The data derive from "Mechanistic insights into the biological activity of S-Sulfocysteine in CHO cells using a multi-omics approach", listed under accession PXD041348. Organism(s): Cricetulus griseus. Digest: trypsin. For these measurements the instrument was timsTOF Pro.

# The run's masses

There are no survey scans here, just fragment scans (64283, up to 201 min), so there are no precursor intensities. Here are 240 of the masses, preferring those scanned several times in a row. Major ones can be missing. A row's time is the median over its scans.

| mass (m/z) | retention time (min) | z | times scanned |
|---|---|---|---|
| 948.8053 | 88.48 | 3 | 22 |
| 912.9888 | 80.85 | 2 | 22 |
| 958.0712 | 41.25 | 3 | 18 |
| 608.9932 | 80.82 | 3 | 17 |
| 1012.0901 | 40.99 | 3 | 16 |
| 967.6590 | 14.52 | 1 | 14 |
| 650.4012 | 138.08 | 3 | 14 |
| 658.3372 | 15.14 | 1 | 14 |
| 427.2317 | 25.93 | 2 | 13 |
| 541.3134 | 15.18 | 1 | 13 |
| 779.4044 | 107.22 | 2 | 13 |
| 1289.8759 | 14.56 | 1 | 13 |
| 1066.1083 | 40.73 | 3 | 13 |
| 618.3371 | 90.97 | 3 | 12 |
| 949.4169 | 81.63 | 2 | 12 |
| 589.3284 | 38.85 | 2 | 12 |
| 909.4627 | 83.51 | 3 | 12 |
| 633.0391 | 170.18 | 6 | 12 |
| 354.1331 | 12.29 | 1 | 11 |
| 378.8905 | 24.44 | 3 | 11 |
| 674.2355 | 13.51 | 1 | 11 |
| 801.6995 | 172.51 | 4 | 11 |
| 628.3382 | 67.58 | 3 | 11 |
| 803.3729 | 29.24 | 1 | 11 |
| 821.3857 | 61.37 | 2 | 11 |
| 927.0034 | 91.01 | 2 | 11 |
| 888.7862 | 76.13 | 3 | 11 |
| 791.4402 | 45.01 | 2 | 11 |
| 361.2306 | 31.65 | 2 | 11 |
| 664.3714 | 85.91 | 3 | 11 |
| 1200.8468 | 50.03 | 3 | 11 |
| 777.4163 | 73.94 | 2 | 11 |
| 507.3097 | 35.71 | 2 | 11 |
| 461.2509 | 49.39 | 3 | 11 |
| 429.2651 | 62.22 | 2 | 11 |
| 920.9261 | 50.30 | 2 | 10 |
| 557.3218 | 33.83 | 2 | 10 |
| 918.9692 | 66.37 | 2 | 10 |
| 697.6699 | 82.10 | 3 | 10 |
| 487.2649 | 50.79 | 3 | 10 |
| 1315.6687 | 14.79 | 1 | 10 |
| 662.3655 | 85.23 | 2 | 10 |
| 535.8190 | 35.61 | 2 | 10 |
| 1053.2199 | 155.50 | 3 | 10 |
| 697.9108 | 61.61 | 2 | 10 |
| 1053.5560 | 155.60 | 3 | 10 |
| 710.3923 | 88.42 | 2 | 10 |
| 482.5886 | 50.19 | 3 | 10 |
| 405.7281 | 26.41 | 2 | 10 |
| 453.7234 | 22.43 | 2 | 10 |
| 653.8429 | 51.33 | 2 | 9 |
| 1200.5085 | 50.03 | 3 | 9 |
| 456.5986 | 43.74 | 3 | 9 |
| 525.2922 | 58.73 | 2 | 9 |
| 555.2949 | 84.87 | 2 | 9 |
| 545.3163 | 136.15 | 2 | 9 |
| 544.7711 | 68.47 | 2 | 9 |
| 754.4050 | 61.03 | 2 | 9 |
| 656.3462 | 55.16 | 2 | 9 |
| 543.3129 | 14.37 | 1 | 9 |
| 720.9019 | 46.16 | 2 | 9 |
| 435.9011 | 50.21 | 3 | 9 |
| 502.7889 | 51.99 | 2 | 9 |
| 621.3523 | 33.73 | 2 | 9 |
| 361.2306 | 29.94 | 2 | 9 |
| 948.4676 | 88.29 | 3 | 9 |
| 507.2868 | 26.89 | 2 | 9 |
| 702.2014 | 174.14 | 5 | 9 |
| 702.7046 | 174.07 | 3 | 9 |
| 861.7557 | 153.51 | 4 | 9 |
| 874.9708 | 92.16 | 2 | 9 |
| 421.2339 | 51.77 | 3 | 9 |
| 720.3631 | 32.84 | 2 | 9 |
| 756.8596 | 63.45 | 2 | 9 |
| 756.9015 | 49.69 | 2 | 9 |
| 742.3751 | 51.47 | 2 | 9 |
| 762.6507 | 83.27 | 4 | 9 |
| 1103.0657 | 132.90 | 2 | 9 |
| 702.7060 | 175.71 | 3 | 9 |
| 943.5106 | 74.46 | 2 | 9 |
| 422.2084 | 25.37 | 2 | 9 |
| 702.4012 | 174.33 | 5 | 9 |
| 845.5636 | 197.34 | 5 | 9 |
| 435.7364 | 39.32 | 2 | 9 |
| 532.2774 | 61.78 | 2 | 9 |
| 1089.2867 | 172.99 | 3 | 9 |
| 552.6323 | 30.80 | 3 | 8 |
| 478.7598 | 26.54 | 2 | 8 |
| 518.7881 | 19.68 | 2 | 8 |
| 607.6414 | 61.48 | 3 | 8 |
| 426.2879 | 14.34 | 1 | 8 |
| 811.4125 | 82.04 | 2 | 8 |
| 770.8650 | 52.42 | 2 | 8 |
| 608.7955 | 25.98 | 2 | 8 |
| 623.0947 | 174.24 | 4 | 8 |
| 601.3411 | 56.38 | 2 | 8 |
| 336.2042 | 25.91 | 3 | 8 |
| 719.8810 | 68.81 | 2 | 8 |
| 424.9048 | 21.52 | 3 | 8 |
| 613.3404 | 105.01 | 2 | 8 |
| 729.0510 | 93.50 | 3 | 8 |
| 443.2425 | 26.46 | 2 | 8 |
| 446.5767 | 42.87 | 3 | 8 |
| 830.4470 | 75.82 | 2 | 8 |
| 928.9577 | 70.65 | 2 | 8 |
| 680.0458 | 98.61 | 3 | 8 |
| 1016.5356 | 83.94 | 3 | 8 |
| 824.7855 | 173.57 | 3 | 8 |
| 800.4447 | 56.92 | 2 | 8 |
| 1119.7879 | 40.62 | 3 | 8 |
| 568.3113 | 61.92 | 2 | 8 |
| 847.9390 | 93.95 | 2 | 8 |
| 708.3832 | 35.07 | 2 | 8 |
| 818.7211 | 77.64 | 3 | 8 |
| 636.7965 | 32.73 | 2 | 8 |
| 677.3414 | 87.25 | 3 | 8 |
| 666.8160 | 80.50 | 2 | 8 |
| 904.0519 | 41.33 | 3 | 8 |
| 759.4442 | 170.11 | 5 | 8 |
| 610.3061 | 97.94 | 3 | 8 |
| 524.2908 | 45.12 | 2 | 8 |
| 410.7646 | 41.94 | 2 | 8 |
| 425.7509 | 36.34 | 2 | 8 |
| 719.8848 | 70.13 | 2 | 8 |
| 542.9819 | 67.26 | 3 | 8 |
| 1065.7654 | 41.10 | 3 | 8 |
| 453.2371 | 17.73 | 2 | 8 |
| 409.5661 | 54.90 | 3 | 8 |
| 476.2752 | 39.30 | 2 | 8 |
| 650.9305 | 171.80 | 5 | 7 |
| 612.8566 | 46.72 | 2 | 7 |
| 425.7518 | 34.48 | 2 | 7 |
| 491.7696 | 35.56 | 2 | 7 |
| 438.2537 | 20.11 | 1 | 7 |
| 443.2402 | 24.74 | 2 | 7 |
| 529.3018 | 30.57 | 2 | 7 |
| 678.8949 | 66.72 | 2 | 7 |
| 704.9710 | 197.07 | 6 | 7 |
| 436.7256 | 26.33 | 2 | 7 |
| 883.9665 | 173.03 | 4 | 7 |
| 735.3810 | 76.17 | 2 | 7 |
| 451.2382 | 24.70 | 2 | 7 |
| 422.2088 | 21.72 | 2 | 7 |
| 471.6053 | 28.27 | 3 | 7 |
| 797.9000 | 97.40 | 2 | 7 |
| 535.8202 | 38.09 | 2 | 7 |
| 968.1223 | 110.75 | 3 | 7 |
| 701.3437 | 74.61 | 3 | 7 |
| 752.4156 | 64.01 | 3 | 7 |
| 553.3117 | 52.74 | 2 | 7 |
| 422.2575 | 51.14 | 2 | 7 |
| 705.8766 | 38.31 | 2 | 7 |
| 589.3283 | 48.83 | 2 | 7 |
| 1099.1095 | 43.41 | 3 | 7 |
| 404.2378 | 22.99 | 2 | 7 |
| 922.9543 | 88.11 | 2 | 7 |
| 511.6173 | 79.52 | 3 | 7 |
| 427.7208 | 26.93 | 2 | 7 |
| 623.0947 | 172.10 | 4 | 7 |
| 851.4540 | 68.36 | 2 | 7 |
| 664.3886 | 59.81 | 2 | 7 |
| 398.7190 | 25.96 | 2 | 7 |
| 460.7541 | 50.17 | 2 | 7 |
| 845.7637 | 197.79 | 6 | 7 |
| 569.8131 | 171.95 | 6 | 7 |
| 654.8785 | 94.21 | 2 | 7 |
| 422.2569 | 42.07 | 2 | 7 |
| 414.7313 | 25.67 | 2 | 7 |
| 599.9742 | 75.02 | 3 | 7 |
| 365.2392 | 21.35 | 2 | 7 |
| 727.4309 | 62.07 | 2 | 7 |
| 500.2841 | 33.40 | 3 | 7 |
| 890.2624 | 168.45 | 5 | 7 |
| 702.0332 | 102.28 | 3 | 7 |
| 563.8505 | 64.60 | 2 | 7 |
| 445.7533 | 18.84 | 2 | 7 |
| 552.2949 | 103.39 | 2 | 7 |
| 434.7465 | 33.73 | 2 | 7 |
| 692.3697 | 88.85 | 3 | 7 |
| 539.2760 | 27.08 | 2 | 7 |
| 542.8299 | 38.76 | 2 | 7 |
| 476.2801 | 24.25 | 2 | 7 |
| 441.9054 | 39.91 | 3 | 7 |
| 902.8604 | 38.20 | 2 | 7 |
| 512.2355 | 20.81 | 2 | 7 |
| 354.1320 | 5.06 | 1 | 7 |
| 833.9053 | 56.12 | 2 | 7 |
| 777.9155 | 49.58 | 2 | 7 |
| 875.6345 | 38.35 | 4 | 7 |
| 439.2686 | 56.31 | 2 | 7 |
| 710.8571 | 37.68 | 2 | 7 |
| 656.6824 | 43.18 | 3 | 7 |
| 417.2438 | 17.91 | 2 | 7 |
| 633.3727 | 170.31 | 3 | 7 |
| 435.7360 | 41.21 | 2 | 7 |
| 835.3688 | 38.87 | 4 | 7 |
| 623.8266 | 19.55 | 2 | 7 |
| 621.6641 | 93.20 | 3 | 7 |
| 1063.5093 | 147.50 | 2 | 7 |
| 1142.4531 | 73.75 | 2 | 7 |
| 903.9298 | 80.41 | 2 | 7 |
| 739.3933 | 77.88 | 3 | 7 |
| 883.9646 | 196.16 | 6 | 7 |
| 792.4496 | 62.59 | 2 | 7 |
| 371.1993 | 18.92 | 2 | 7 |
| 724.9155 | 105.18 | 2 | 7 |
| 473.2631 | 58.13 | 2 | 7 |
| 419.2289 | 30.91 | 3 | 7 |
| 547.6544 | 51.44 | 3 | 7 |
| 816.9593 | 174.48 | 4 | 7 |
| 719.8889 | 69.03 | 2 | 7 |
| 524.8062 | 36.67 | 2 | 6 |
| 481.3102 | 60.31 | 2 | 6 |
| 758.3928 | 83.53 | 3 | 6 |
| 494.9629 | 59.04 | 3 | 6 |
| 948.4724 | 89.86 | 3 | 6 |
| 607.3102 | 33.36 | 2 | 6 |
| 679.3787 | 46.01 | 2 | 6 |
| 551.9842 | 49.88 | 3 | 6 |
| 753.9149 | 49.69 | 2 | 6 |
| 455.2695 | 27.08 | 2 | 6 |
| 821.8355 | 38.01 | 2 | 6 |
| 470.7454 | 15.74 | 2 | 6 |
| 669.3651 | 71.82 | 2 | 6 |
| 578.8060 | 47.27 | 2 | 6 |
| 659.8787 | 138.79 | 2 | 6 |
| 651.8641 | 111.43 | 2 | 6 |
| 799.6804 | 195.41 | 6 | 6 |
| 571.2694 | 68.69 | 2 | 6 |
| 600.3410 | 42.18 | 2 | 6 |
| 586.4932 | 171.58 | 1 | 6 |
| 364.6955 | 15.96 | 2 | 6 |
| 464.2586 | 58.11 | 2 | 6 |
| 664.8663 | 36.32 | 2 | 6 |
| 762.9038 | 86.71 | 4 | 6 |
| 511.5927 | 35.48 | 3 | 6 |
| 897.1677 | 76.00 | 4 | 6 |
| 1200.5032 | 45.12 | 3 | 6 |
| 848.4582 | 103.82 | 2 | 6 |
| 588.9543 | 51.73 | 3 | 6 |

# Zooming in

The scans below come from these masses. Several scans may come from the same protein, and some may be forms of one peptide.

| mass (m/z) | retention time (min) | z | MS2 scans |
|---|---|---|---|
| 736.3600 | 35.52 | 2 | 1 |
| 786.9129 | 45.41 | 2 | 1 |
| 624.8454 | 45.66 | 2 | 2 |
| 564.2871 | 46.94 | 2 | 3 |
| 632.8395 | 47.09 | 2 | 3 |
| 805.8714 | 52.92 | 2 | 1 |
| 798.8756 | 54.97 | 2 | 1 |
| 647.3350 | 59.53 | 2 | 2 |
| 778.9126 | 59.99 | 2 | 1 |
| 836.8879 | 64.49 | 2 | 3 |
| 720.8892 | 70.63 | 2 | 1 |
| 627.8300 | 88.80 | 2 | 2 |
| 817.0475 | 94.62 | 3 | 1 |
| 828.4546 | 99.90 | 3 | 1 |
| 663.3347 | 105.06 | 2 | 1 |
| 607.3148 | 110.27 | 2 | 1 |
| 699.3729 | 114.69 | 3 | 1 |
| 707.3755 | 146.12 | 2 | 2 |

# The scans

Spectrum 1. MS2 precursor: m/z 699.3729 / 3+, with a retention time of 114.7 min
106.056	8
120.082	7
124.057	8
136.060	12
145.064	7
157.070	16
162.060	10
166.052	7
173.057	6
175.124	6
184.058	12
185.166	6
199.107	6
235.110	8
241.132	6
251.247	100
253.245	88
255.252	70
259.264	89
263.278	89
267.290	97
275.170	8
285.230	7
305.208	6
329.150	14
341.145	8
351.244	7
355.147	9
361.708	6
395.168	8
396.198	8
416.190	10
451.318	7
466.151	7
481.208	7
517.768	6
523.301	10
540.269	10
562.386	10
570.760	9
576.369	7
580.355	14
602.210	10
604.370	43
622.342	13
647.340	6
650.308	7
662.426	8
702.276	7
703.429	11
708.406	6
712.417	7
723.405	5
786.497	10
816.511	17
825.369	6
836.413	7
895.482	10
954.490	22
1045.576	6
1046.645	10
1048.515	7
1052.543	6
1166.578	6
Labelled peaks: 451.318 (y1), 517.768 (y6-NH3^2), 576.369 (a3), 580.355 (y2), 604.370 (b3), 703.429 (b4), 816.511 (b5), 954.490 (y5), 1045.576 (b7), 1166.578 (y7)
Likeliest peptide: (tmtpro)-VAEVLNDPENMEK(tmtpro)
Certainty: 0.90
From: Kinesin light chain (Klc1, A0A9J7H2Q7)

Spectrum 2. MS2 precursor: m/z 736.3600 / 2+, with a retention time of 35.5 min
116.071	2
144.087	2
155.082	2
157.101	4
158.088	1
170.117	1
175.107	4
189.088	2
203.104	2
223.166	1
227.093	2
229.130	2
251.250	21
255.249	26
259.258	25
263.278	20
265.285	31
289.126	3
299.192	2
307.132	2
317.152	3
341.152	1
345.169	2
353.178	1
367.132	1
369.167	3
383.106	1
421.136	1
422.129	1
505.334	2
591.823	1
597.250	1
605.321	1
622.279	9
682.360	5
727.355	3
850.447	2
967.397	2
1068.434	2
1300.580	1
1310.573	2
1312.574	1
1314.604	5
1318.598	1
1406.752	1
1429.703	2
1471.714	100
Labelled peaks: 505.334 (b2), 622.279 (y6), 727.355 (p-H2O^2), 850.447 (b5), 967.397 (y9), 1068.434 (y10), 1471.714 (p)
Likeliest peptide: (tmtpro)-VTTEDSGSSER
Certainty: 0.90
From: Transmembrane protein 38B (Tmem38b, A0A061IEP9)

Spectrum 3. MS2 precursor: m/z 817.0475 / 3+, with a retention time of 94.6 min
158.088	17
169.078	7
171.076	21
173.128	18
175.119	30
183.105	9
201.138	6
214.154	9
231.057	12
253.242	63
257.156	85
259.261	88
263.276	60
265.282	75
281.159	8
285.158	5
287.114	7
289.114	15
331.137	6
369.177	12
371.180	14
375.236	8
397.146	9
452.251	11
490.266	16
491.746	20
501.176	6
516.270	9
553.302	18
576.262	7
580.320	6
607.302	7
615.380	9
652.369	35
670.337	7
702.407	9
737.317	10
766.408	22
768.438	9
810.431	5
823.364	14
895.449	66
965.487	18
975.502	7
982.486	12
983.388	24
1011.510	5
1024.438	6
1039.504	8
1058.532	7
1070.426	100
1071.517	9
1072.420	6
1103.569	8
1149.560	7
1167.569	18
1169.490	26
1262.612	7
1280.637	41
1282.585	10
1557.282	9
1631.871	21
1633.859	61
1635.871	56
Labelled peaks: 175.119 (y1), 257.156 (y2-NH3), 375.236 (y3), 452.251 (b1), 490.266 (y4), 553.302 (b2), 652.369 (b3), 766.408 (b4), 823.364 (y7), 895.449 (b5), 982.486 (b6), 983.388 (y8), 1011.510 (a7), 1039.504 (b7), 1070.426 (y9), 1103.569 (b8-CH4SO), 1149.560 (b8-H2O), 1167.569 (b8), 1169.490 (y10), 1280.637 (b9), 1282.585 (y11)
Likeliest peptide: (tmtpro)-M(ox)TVNESGQLVSC(cam)SMDDTVR
Certainty: 0.99
From: Solute carrier family 2, facilitated glucose transporter member 9-like protein (H671_1g3114, A0A061IHI2)

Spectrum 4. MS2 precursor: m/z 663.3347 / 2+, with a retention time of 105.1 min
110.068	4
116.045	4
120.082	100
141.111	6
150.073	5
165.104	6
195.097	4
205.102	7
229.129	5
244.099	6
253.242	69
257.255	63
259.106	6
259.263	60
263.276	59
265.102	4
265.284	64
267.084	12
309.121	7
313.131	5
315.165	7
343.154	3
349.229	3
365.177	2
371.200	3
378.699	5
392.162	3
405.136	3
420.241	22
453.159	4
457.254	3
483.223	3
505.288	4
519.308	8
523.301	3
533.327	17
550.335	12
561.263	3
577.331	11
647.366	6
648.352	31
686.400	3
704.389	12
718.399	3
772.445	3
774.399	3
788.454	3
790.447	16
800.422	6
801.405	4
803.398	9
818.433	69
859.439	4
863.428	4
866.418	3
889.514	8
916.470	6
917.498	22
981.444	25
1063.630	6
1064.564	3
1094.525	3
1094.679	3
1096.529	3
Labelled peaks: 120.082 (Imm-F), 420.241 (b1), 533.327 (b2), 647.366 (b3), 704.389 (b4), 800.422 (b5-H2O), 801.405 (b5-NH3), 818.433 (b5), 917.498 (b6), 1064.564 (b7)
Likeliest peptide: (tmtpro)-DLNGNVFQD
Certainty: 0.98
From: Cancer-associated gene 1 protein-like (I79_008472, G3HD93)

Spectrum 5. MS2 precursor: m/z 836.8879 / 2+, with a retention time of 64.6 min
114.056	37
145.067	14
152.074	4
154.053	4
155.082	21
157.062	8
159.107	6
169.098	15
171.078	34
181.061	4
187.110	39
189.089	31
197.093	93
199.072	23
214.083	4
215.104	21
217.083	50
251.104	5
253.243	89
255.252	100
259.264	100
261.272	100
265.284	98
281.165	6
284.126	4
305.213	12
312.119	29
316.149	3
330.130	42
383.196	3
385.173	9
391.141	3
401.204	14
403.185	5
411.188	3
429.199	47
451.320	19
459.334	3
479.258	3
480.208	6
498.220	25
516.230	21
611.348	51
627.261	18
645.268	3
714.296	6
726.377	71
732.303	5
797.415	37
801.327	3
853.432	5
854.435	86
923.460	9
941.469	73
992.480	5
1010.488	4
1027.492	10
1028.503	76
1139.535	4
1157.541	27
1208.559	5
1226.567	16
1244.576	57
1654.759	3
Labelled peaks: 114.056 (b1), 187.110 (a2), 189.089 (int TD-CO), 197.093 (b2-H2O), 199.072 (int TD-H2O), 215.104 (b2), 217.083 (int TD), 305.213 (whole tag), 312.119 (b3-H2O), 316.149 (int TDV), 330.130 (b3), 401.204 (a4), 403.185 (int TDVS), 411.188 (b4-H2O), 429.199 (b4), 451.320 (y1), 498.220 (b5-H2O), 516.230 (b5), 611.348 (y2), 627.261 (b6-H2O), 645.268 (b6), 714.296 (b7-H2O), 726.377 (y3), 732.303 (b7), 797.415 (y4), 801.327 (b8-H2O), 854.435 (y5), 923.460 (y6-H2O), 941.469 (y6), 1010.488 (y7-H2O), 1028.503 (y7), 1139.535 (y8-H2O), 1157.541 (y8), 1226.567 (y9-H2O), 1244.576 (y9)
Likeliest peptide: (ac)-ATDVSESSGADC(cam)K(tmtpro)
Certainty: 0.99
From: Density-regulated protein (Denr, A0A8C2N3T0)

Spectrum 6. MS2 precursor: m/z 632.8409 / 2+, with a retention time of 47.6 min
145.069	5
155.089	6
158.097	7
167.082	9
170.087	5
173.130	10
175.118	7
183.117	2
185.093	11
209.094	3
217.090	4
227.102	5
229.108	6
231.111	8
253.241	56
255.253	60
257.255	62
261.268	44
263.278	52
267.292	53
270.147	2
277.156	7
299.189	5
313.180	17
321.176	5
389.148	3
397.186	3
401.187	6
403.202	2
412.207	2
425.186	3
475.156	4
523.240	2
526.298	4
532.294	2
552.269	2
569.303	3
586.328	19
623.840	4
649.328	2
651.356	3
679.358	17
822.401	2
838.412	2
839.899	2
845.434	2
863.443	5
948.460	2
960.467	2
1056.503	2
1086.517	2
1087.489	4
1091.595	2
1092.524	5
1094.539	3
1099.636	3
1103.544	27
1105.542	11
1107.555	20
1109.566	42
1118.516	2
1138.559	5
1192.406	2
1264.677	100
Labelled peaks: 175.118 (y1), 569.303 (y5-NH3), 586.328 (y5), 623.840 (p-H2O^2), 679.358 (b4), 845.434 (b6-H2O), 863.443 (b6), 1264.677 (p)
Likeliest peptide: (tmtpro)-SASEPSLNR
Certainty: 0.90
From: non-specific serine/threonine protein kinase (Braf, A0A9J7F3R3)

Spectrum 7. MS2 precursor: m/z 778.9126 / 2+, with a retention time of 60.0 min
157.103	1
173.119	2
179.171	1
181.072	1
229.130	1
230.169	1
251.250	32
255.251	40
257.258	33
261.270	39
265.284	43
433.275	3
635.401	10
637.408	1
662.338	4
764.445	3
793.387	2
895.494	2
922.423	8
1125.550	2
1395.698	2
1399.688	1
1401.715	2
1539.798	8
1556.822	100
Labelled peaks: 433.275 (b1), 635.401 (y3), 662.338 (b3), 764.445 (y4), 793.387 (b4), 895.494 (y5), 922.423 (b5), 1556.822 (p)
Likeliest peptide: (tmtpro)-QNDMEPSK(tmtpro)
Certainty: 0.90
From: Vesicle-associated membrane protein-associated protein A (Vapa, A0A9J7FD42)

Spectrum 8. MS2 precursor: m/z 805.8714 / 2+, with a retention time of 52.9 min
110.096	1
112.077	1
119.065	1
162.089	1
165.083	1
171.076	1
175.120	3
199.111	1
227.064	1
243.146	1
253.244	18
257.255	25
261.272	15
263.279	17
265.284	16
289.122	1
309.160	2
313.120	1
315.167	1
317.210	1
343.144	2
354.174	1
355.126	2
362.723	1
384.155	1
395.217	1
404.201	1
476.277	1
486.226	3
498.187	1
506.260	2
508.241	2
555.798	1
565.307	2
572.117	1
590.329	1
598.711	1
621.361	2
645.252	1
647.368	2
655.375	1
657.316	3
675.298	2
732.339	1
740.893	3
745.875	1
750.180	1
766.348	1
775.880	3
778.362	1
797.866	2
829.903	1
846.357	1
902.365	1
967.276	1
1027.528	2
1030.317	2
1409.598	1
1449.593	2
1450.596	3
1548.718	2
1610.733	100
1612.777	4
Labelled peaks: 175.120 (y1), 675.298 (y5), 902.365 (y7-NH3), 1610.733 (p)
Likeliest peptide: (tmtpro)-SNWEDQEQDR
Certainty: 0.60
From: DnaJ homolog subfamily B member 6 (LOC100758507, A0A9J7H5T8), if the peptide is right

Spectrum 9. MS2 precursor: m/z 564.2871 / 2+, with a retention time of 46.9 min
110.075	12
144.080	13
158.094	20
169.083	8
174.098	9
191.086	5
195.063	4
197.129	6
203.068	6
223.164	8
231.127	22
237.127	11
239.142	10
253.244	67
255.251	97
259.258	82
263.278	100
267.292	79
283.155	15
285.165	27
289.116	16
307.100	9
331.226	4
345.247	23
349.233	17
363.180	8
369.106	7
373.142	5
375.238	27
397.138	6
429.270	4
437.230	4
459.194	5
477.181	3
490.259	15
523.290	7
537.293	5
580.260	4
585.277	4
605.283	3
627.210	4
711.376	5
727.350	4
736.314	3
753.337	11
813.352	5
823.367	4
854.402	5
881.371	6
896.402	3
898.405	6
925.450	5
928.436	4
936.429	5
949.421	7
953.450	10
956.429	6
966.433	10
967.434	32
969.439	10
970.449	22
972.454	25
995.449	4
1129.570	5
Labelled peaks: 158.094 (y1-NH3), 375.238 (y3), 490.259 (y4), 523.290 (b2), 605.283 (y5), 736.314 (y6), 753.337 (b4), 854.402 (b5), 953.450 (b6)
Likeliest peptide: (tmtpro)-SMDDTVR
Certainty: 0.65
From: Solute carrier family 2, facilitated glucose transporter member 9-like protein (H671_1g3114, A0A061IHI2), if the peptide is right

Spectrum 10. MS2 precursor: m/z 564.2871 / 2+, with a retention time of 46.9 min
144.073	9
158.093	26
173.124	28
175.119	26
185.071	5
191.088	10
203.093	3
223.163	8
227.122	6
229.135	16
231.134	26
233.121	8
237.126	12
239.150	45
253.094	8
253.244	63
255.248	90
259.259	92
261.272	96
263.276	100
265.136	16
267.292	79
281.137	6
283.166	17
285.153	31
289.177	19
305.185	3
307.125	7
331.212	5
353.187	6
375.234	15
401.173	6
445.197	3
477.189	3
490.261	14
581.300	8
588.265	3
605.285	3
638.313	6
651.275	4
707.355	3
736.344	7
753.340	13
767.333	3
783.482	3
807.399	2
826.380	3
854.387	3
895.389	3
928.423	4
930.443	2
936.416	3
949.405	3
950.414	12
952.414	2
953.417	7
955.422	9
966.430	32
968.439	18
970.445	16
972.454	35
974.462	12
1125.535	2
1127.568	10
Relative to scan 3, the neutral mass is about 1321.56 Da lighter. Recurring here: scan 3's y1, y3 and y4.
Labelled peaks: 158.093 (y1-NH3), 175.119 (y1), 375.234 (y3), 490.261 (y4), 588.265 (y5-NH3), 605.285 (y5), 638.313 (b3), 753.340 (b4), 854.387 (b5), 1127.568 (p)
Likeliest peptide: (tmtpro)-SMDDTVR
Certainty: 0.85
From: Solute carrier family 2, facilitated glucose transporter member 9-like protein (H671_1g3114, A0A061IHI2)

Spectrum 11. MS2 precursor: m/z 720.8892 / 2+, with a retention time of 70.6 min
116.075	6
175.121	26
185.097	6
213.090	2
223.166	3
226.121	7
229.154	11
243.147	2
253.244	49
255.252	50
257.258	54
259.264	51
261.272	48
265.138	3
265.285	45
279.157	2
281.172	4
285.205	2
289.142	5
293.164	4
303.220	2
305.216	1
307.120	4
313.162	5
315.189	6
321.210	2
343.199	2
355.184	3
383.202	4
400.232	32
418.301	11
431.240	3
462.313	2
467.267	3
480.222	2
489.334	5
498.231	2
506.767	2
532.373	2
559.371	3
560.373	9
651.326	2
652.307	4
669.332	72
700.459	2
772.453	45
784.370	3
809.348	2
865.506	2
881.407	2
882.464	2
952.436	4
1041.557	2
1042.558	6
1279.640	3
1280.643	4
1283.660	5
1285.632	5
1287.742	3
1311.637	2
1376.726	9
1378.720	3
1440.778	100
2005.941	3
Labelled peaks: 175.121 (y1), 305.216 (whole tag), 383.202 (y3-NH3), 400.232 (y3), 418.301 (b1), 489.334 (b2), 498.231 (y4-NH3), 532.373 (a3), 560.373 (b3), 651.326 (y6-H2O), 652.307 (y6-NH3), 669.332 (y6), 772.453 (b5), 784.370 (y7), 881.407 (y8), 952.436 (y9), 1041.557 (b8), 1440.778 (p)
Likeliest peptide: (tmtpro)-LAAPDPGDPQR
Certainty: 0.99
From: PRA1 family protein (Praf2, A0A061HX82)

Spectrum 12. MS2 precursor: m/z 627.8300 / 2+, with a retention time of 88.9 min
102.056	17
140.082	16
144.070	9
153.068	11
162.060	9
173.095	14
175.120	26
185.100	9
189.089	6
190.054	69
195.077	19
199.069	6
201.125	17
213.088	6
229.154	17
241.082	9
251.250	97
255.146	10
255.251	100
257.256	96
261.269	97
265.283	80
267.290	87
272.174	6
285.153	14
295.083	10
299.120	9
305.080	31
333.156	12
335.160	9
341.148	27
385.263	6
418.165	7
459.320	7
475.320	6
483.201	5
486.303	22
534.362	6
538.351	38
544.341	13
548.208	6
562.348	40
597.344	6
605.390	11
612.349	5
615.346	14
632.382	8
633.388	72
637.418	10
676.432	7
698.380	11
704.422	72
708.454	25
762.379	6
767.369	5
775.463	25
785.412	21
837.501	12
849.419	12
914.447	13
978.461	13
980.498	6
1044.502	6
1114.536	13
Labelled peaks: 102.056 (Imm-E), 162.060 (a1), 190.054 (b1), 241.082 (b2-CH4SO), 305.080 (b2), 418.165 (b3), 538.351 (y2), 637.418 (y3), 708.454 (y4), 837.501 (y5)
Likeliest peptide: (ac)-M(ox)DLEAVSK(tmtpro)
Certainty: 0.90
From: Phosphoacetylglucosamine mutase (Pgm3, G3GTC9)
Likely also present: (tmtpro)-LGSAAAEESM(ox)ETLPR, charge 3, m/z 627.99; its peaks: 175.120 (y1), 272.174 (y2), 475.320 (b2), 486.303 (y4), 562.348 (b3), 615.346 (y5), 633.388 (b4), 704.422 (b5), 762.379 (y6), 775.463 (b6), 849.419 (y7), 978.461 (y8)

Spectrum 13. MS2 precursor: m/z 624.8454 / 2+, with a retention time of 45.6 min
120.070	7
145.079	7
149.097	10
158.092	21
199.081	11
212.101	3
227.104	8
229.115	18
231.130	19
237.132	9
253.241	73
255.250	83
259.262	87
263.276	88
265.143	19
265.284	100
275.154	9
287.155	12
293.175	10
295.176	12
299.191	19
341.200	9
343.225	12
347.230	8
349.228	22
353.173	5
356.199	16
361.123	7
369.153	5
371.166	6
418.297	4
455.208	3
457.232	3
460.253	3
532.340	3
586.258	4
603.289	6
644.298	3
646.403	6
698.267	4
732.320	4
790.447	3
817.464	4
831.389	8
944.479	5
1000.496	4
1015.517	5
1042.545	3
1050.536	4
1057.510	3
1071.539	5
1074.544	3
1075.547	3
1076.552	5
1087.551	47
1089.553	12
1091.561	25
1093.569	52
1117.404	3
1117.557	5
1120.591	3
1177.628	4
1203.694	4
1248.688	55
Labelled peaks: 158.092 (y1-NH3), 418.297 (b1), 586.258 (y5-NH3), 646.403 (b3), 732.320 (y6), 817.464 (b5), 831.389 (y7)
Likeliest peptide: (tmtpro)-IVENGQER
Certainty: 0.90
From: DnaJ homolog subfamily B member 6 (LOC100758507, A0A9J7H5T8)

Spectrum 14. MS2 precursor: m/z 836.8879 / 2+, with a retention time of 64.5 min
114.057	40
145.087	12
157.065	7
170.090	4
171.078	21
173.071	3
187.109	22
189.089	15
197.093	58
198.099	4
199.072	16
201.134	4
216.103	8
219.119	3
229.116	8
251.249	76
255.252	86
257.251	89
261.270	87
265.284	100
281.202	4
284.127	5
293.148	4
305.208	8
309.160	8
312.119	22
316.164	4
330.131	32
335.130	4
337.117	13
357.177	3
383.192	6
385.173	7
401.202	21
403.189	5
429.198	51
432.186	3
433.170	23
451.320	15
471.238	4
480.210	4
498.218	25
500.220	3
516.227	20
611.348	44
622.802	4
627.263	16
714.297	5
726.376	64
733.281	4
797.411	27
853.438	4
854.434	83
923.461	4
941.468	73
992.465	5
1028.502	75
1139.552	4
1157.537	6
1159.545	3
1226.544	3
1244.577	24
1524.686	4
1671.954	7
Same precursor as scan 5 and at about the same time. The peaks in common include scan 5's y2, y3, y4, y5, y6, y7, y8 and y9.
Labelled peaks: 114.057 (b1), 187.109 (a2), 197.093 (b2-H2O), 312.119 (b3-H2O), 330.131 (b3), 401.202 (a4), 429.198 (b4), 451.320 (y1), 471.238 (y6^2), 498.218 (b5-H2O), 516.227 (b5), 611.348 (y2), 627.263 (b6-H2O), 714.297 (b7-H2O), 726.376 (y3), 797.411 (y4), 854.434 (y5), 923.461 (y6-H2O), 941.468 (y6), 1028.502 (y7), 1157.537 (y8), 1244.577 (y9)
Likeliest peptide: (ac)-ATDVSESSGADC(cam)K(tmtpro)
Certainty: 0.99
From: Density-regulated protein (Denr, A0A8C2N3T0)

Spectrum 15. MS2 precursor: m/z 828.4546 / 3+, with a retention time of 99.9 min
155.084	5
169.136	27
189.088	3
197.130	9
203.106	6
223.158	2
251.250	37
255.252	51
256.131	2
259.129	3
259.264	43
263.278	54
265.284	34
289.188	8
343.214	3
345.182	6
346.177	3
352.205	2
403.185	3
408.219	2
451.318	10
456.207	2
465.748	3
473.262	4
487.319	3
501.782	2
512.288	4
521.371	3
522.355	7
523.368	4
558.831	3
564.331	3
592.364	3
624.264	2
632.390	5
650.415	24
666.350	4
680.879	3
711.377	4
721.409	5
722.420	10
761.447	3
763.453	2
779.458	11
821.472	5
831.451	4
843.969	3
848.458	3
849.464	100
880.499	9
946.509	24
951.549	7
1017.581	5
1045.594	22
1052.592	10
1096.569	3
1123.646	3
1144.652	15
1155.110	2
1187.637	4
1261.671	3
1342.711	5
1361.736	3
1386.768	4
Labelled peaks: 197.130 (int PV), 403.185 (int TATE), 451.318 (y1), 487.319 (b2-H2O), 522.355 (y2), 592.364 (b3), 650.415 (y3), 711.377 (y11-NH3^2), 721.409 (b4), 761.447 (y4-H2O), 779.458 (y4), 821.472 (a5), 831.451 (b5-H2O), 849.464 (b5), 880.499 (y5), 946.509 (b6), 951.549 (y6), 1045.594 (b7), 1052.592 (y7), 1123.646 (y8), 1144.652 (b8), 1342.711 (b10-H2O)
Likeliest peptide: (tmtpro)-SLSEQPVVDTATATEQAK(tmtpro)
Certainty: 0.99
From: Negative elongation factor E (Nelfe, A0A8C2MDK0)

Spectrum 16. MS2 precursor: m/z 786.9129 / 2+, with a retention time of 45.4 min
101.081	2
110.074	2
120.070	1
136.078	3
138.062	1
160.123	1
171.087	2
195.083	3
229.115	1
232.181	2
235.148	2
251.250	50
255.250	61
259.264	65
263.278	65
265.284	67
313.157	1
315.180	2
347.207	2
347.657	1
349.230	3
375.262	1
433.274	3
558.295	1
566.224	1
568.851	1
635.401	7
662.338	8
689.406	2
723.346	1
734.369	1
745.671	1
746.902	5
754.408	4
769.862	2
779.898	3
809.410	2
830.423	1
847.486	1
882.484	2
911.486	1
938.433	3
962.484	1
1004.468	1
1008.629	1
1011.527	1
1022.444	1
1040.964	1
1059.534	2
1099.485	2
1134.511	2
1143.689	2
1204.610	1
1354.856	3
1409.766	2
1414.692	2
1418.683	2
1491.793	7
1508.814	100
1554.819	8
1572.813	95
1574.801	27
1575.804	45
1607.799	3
Against scan 7, the neutral mass is about 16.00 Da heavier. Shared peaks include that scan's b1, b3 and y3. Moved by the same mass: scan 7's b5 to 938.433, y5 to 911.486.
Labelled peaks: 433.274 (b1), 635.401 (y3), 662.338 (b3), 847.486 (y5-CH4SO), 911.486 (y5), 938.433 (b5), 1572.813 (p)
Likeliest peptide: (tmtpro)-QNDM(ox)EPSK(tmtpro)
Certainty: 0.90
From: Vesicle-associated membrane protein-associated protein A (Vapa, A0A9J7FD42)

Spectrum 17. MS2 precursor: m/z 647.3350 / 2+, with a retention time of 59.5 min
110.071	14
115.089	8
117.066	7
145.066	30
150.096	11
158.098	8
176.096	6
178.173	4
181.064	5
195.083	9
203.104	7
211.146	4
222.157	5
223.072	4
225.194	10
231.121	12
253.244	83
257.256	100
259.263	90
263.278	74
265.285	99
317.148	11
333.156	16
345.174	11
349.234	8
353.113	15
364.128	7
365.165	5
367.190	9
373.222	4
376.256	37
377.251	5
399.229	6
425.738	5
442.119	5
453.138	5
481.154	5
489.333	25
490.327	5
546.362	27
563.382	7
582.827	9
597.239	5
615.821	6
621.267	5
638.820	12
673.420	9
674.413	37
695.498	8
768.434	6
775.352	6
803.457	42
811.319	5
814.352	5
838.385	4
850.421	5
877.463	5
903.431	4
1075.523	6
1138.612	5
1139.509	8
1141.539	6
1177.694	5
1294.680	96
Labelled peaks: 376.256 (b1), 489.333 (b2), 546.362 (b3), 638.820 (p-NH3^2), 674.413 (b4), 803.457 (b5)
Likeliest peptide: (tmtpro)-ALGQEQEAGS
Certainty: 0.95
From: PRA1 family protein (Praf2, A0A061HX82)

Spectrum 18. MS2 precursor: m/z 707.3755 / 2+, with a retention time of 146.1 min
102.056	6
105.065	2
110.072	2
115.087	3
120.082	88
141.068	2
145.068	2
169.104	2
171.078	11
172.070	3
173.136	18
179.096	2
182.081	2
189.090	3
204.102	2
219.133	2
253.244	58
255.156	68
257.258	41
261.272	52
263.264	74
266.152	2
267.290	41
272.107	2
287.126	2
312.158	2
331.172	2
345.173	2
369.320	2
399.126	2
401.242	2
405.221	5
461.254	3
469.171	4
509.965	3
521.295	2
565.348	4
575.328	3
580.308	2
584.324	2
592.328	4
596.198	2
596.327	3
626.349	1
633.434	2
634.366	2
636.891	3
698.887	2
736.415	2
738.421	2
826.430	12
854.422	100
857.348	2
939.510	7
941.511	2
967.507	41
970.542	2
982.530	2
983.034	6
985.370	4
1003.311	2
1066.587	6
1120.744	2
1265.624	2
Labelled peaks: 102.056 (Imm-E), 120.082 (Imm-F), 219.133 (y2), 592.328 (b3), 826.430 (a5), 854.422 (b5), 939.510 (a6), 967.507 (b6), 1066.587 (b7)
Likeliest peptide: (tmtpro)-GTEDFIVESL
Certainty: 0.95
From: Cancer-associated gene 1 protein-like (I79_008472, G3HD93)

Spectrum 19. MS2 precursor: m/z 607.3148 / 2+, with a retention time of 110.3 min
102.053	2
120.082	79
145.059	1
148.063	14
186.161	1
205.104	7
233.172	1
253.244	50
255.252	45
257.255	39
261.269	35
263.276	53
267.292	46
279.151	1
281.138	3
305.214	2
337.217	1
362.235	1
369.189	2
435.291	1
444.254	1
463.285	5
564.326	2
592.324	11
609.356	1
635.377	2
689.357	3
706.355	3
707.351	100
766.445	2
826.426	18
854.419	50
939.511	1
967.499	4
Against scan 18, the neutral mass is about 200.12 Da lighter. Recurring here: scan 18's b3, b5 and b6.
Labelled peaks: 120.082 (Imm-F), 305.214 (whole tag), 362.235 (b1), 435.291 (a2), 463.285 (b2), 564.326 (a3), 592.324 (b3), 707.351 (b4), 826.426 (a5), 854.419 (b5), 939.511 (a6), 967.499 (b6)
Likeliest peptide: (tmtpro)-GTEDFIVE
Certainty: 0.99
From: Cancer-associated gene 1 protein-like (I79_008472, G3HD93)

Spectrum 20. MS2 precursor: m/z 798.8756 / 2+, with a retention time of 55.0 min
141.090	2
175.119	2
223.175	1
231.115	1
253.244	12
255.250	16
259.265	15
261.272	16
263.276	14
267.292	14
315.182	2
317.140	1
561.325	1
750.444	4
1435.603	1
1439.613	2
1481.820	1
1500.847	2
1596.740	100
Labelled peaks: 175.119 (y1), 317.140 (y2-H2O), 1596.740 (p)
Likeliest peptide: (tmtpro)-TDENGLC(cam)PAC(cam)R
Certainty: 0.60
From: CCR4-NOT transcription complex subunit 4 (Cnot4, G3I0P1), if the peptide is right

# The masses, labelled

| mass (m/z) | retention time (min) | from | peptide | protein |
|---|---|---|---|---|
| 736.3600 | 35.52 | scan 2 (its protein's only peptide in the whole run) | (tmtpro)-VTTEDSGSSER | Tmem38b (rests on one peptide) |
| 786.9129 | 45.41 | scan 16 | (tmtpro)-QNDM(ox)EPSK(tmtpro) | Vapa |
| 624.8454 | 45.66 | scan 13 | (tmtpro)-IVENGQER | DnaJ homolog subfamily B member 6 (A0A9J7H5T8) |
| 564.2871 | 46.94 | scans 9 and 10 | (tmtpro)-SMDDTVR | Solute carrier family 2, facilitated glucose transporter member 9-like protein (A0A061IHI2) |
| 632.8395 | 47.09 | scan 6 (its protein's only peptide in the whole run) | (tmtpro)-SASEPSLNR | Braf (rests on one peptide) |
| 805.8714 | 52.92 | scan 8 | (tmtpro)-SNWEDQEQDR (uncertain) | DnaJ homolog subfamily B member 6 (A0A9J7H5T8), if the peptide is right |
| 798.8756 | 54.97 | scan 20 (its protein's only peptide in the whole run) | (tmtpro)-TDENGLC(cam)PAC(cam)R (uncertain) | Cnot4, if the peptide is right (rests on one peptide) |
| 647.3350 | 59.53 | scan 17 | (tmtpro)-ALGQEQEAGS | Praf2 |
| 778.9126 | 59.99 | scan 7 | (tmtpro)-QNDMEPSK(tmtpro) | Vapa |
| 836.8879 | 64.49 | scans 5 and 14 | (ac)-ATDVSESSGADC(cam)K(tmtpro) | Denr |
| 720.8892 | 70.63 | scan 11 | (tmtpro)-LAAPDPGDPQR | Praf2 |
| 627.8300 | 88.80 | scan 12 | (ac)-M(ox)DLEAVSK(tmtpro) | Pgm3 |
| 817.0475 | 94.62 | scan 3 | (tmtpro)-M(ox)TVNESGQLVSC(cam)SMDDTVR | Solute carrier family 2, facilitated glucose transporter member 9-like protein (A0A061IHI2) |
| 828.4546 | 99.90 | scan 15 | (tmtpro)-SLSEQPVVDTATATEQAK(tmtpro) | Nelfe |
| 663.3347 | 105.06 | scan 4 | (tmtpro)-DLNGNVFQD | Cancer-associated gene 1 protein-like (G3HD93) |
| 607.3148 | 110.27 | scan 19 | (tmtpro)-GTEDFIVE | Cancer-associated gene 1 protein-like (G3HD93) |
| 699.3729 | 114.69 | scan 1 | (tmtpro)-VAEVLNDPENMEK(tmtpro) | Klc1 |
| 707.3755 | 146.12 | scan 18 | (tmtpro)-GTEDFIVESL | Cancer-associated gene 1 protein-like (G3HD93) |

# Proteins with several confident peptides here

- Scans 3 and 10: 2 peptides of Solute carrier family 2, facilitated glucose transporter member 9-like protein (H671_1g3114, A0A061IHI2). These scans cover residues 360-378 of its 1040 residues. Scan 9 may belong here too.
- Scans 4, 18 and 19: 3 peptides of Cancer-associated gene 1 protein-like (I79_008472, G3HD93). These scans cover residues 454-463 and 522-530 of its 655 residues.
- Scans 11 and 17: 2 peptides of PRA1 family protein (Praf2, A0A061HX82). These scans cover residues 22-32 and 169-178 of its 178 residues.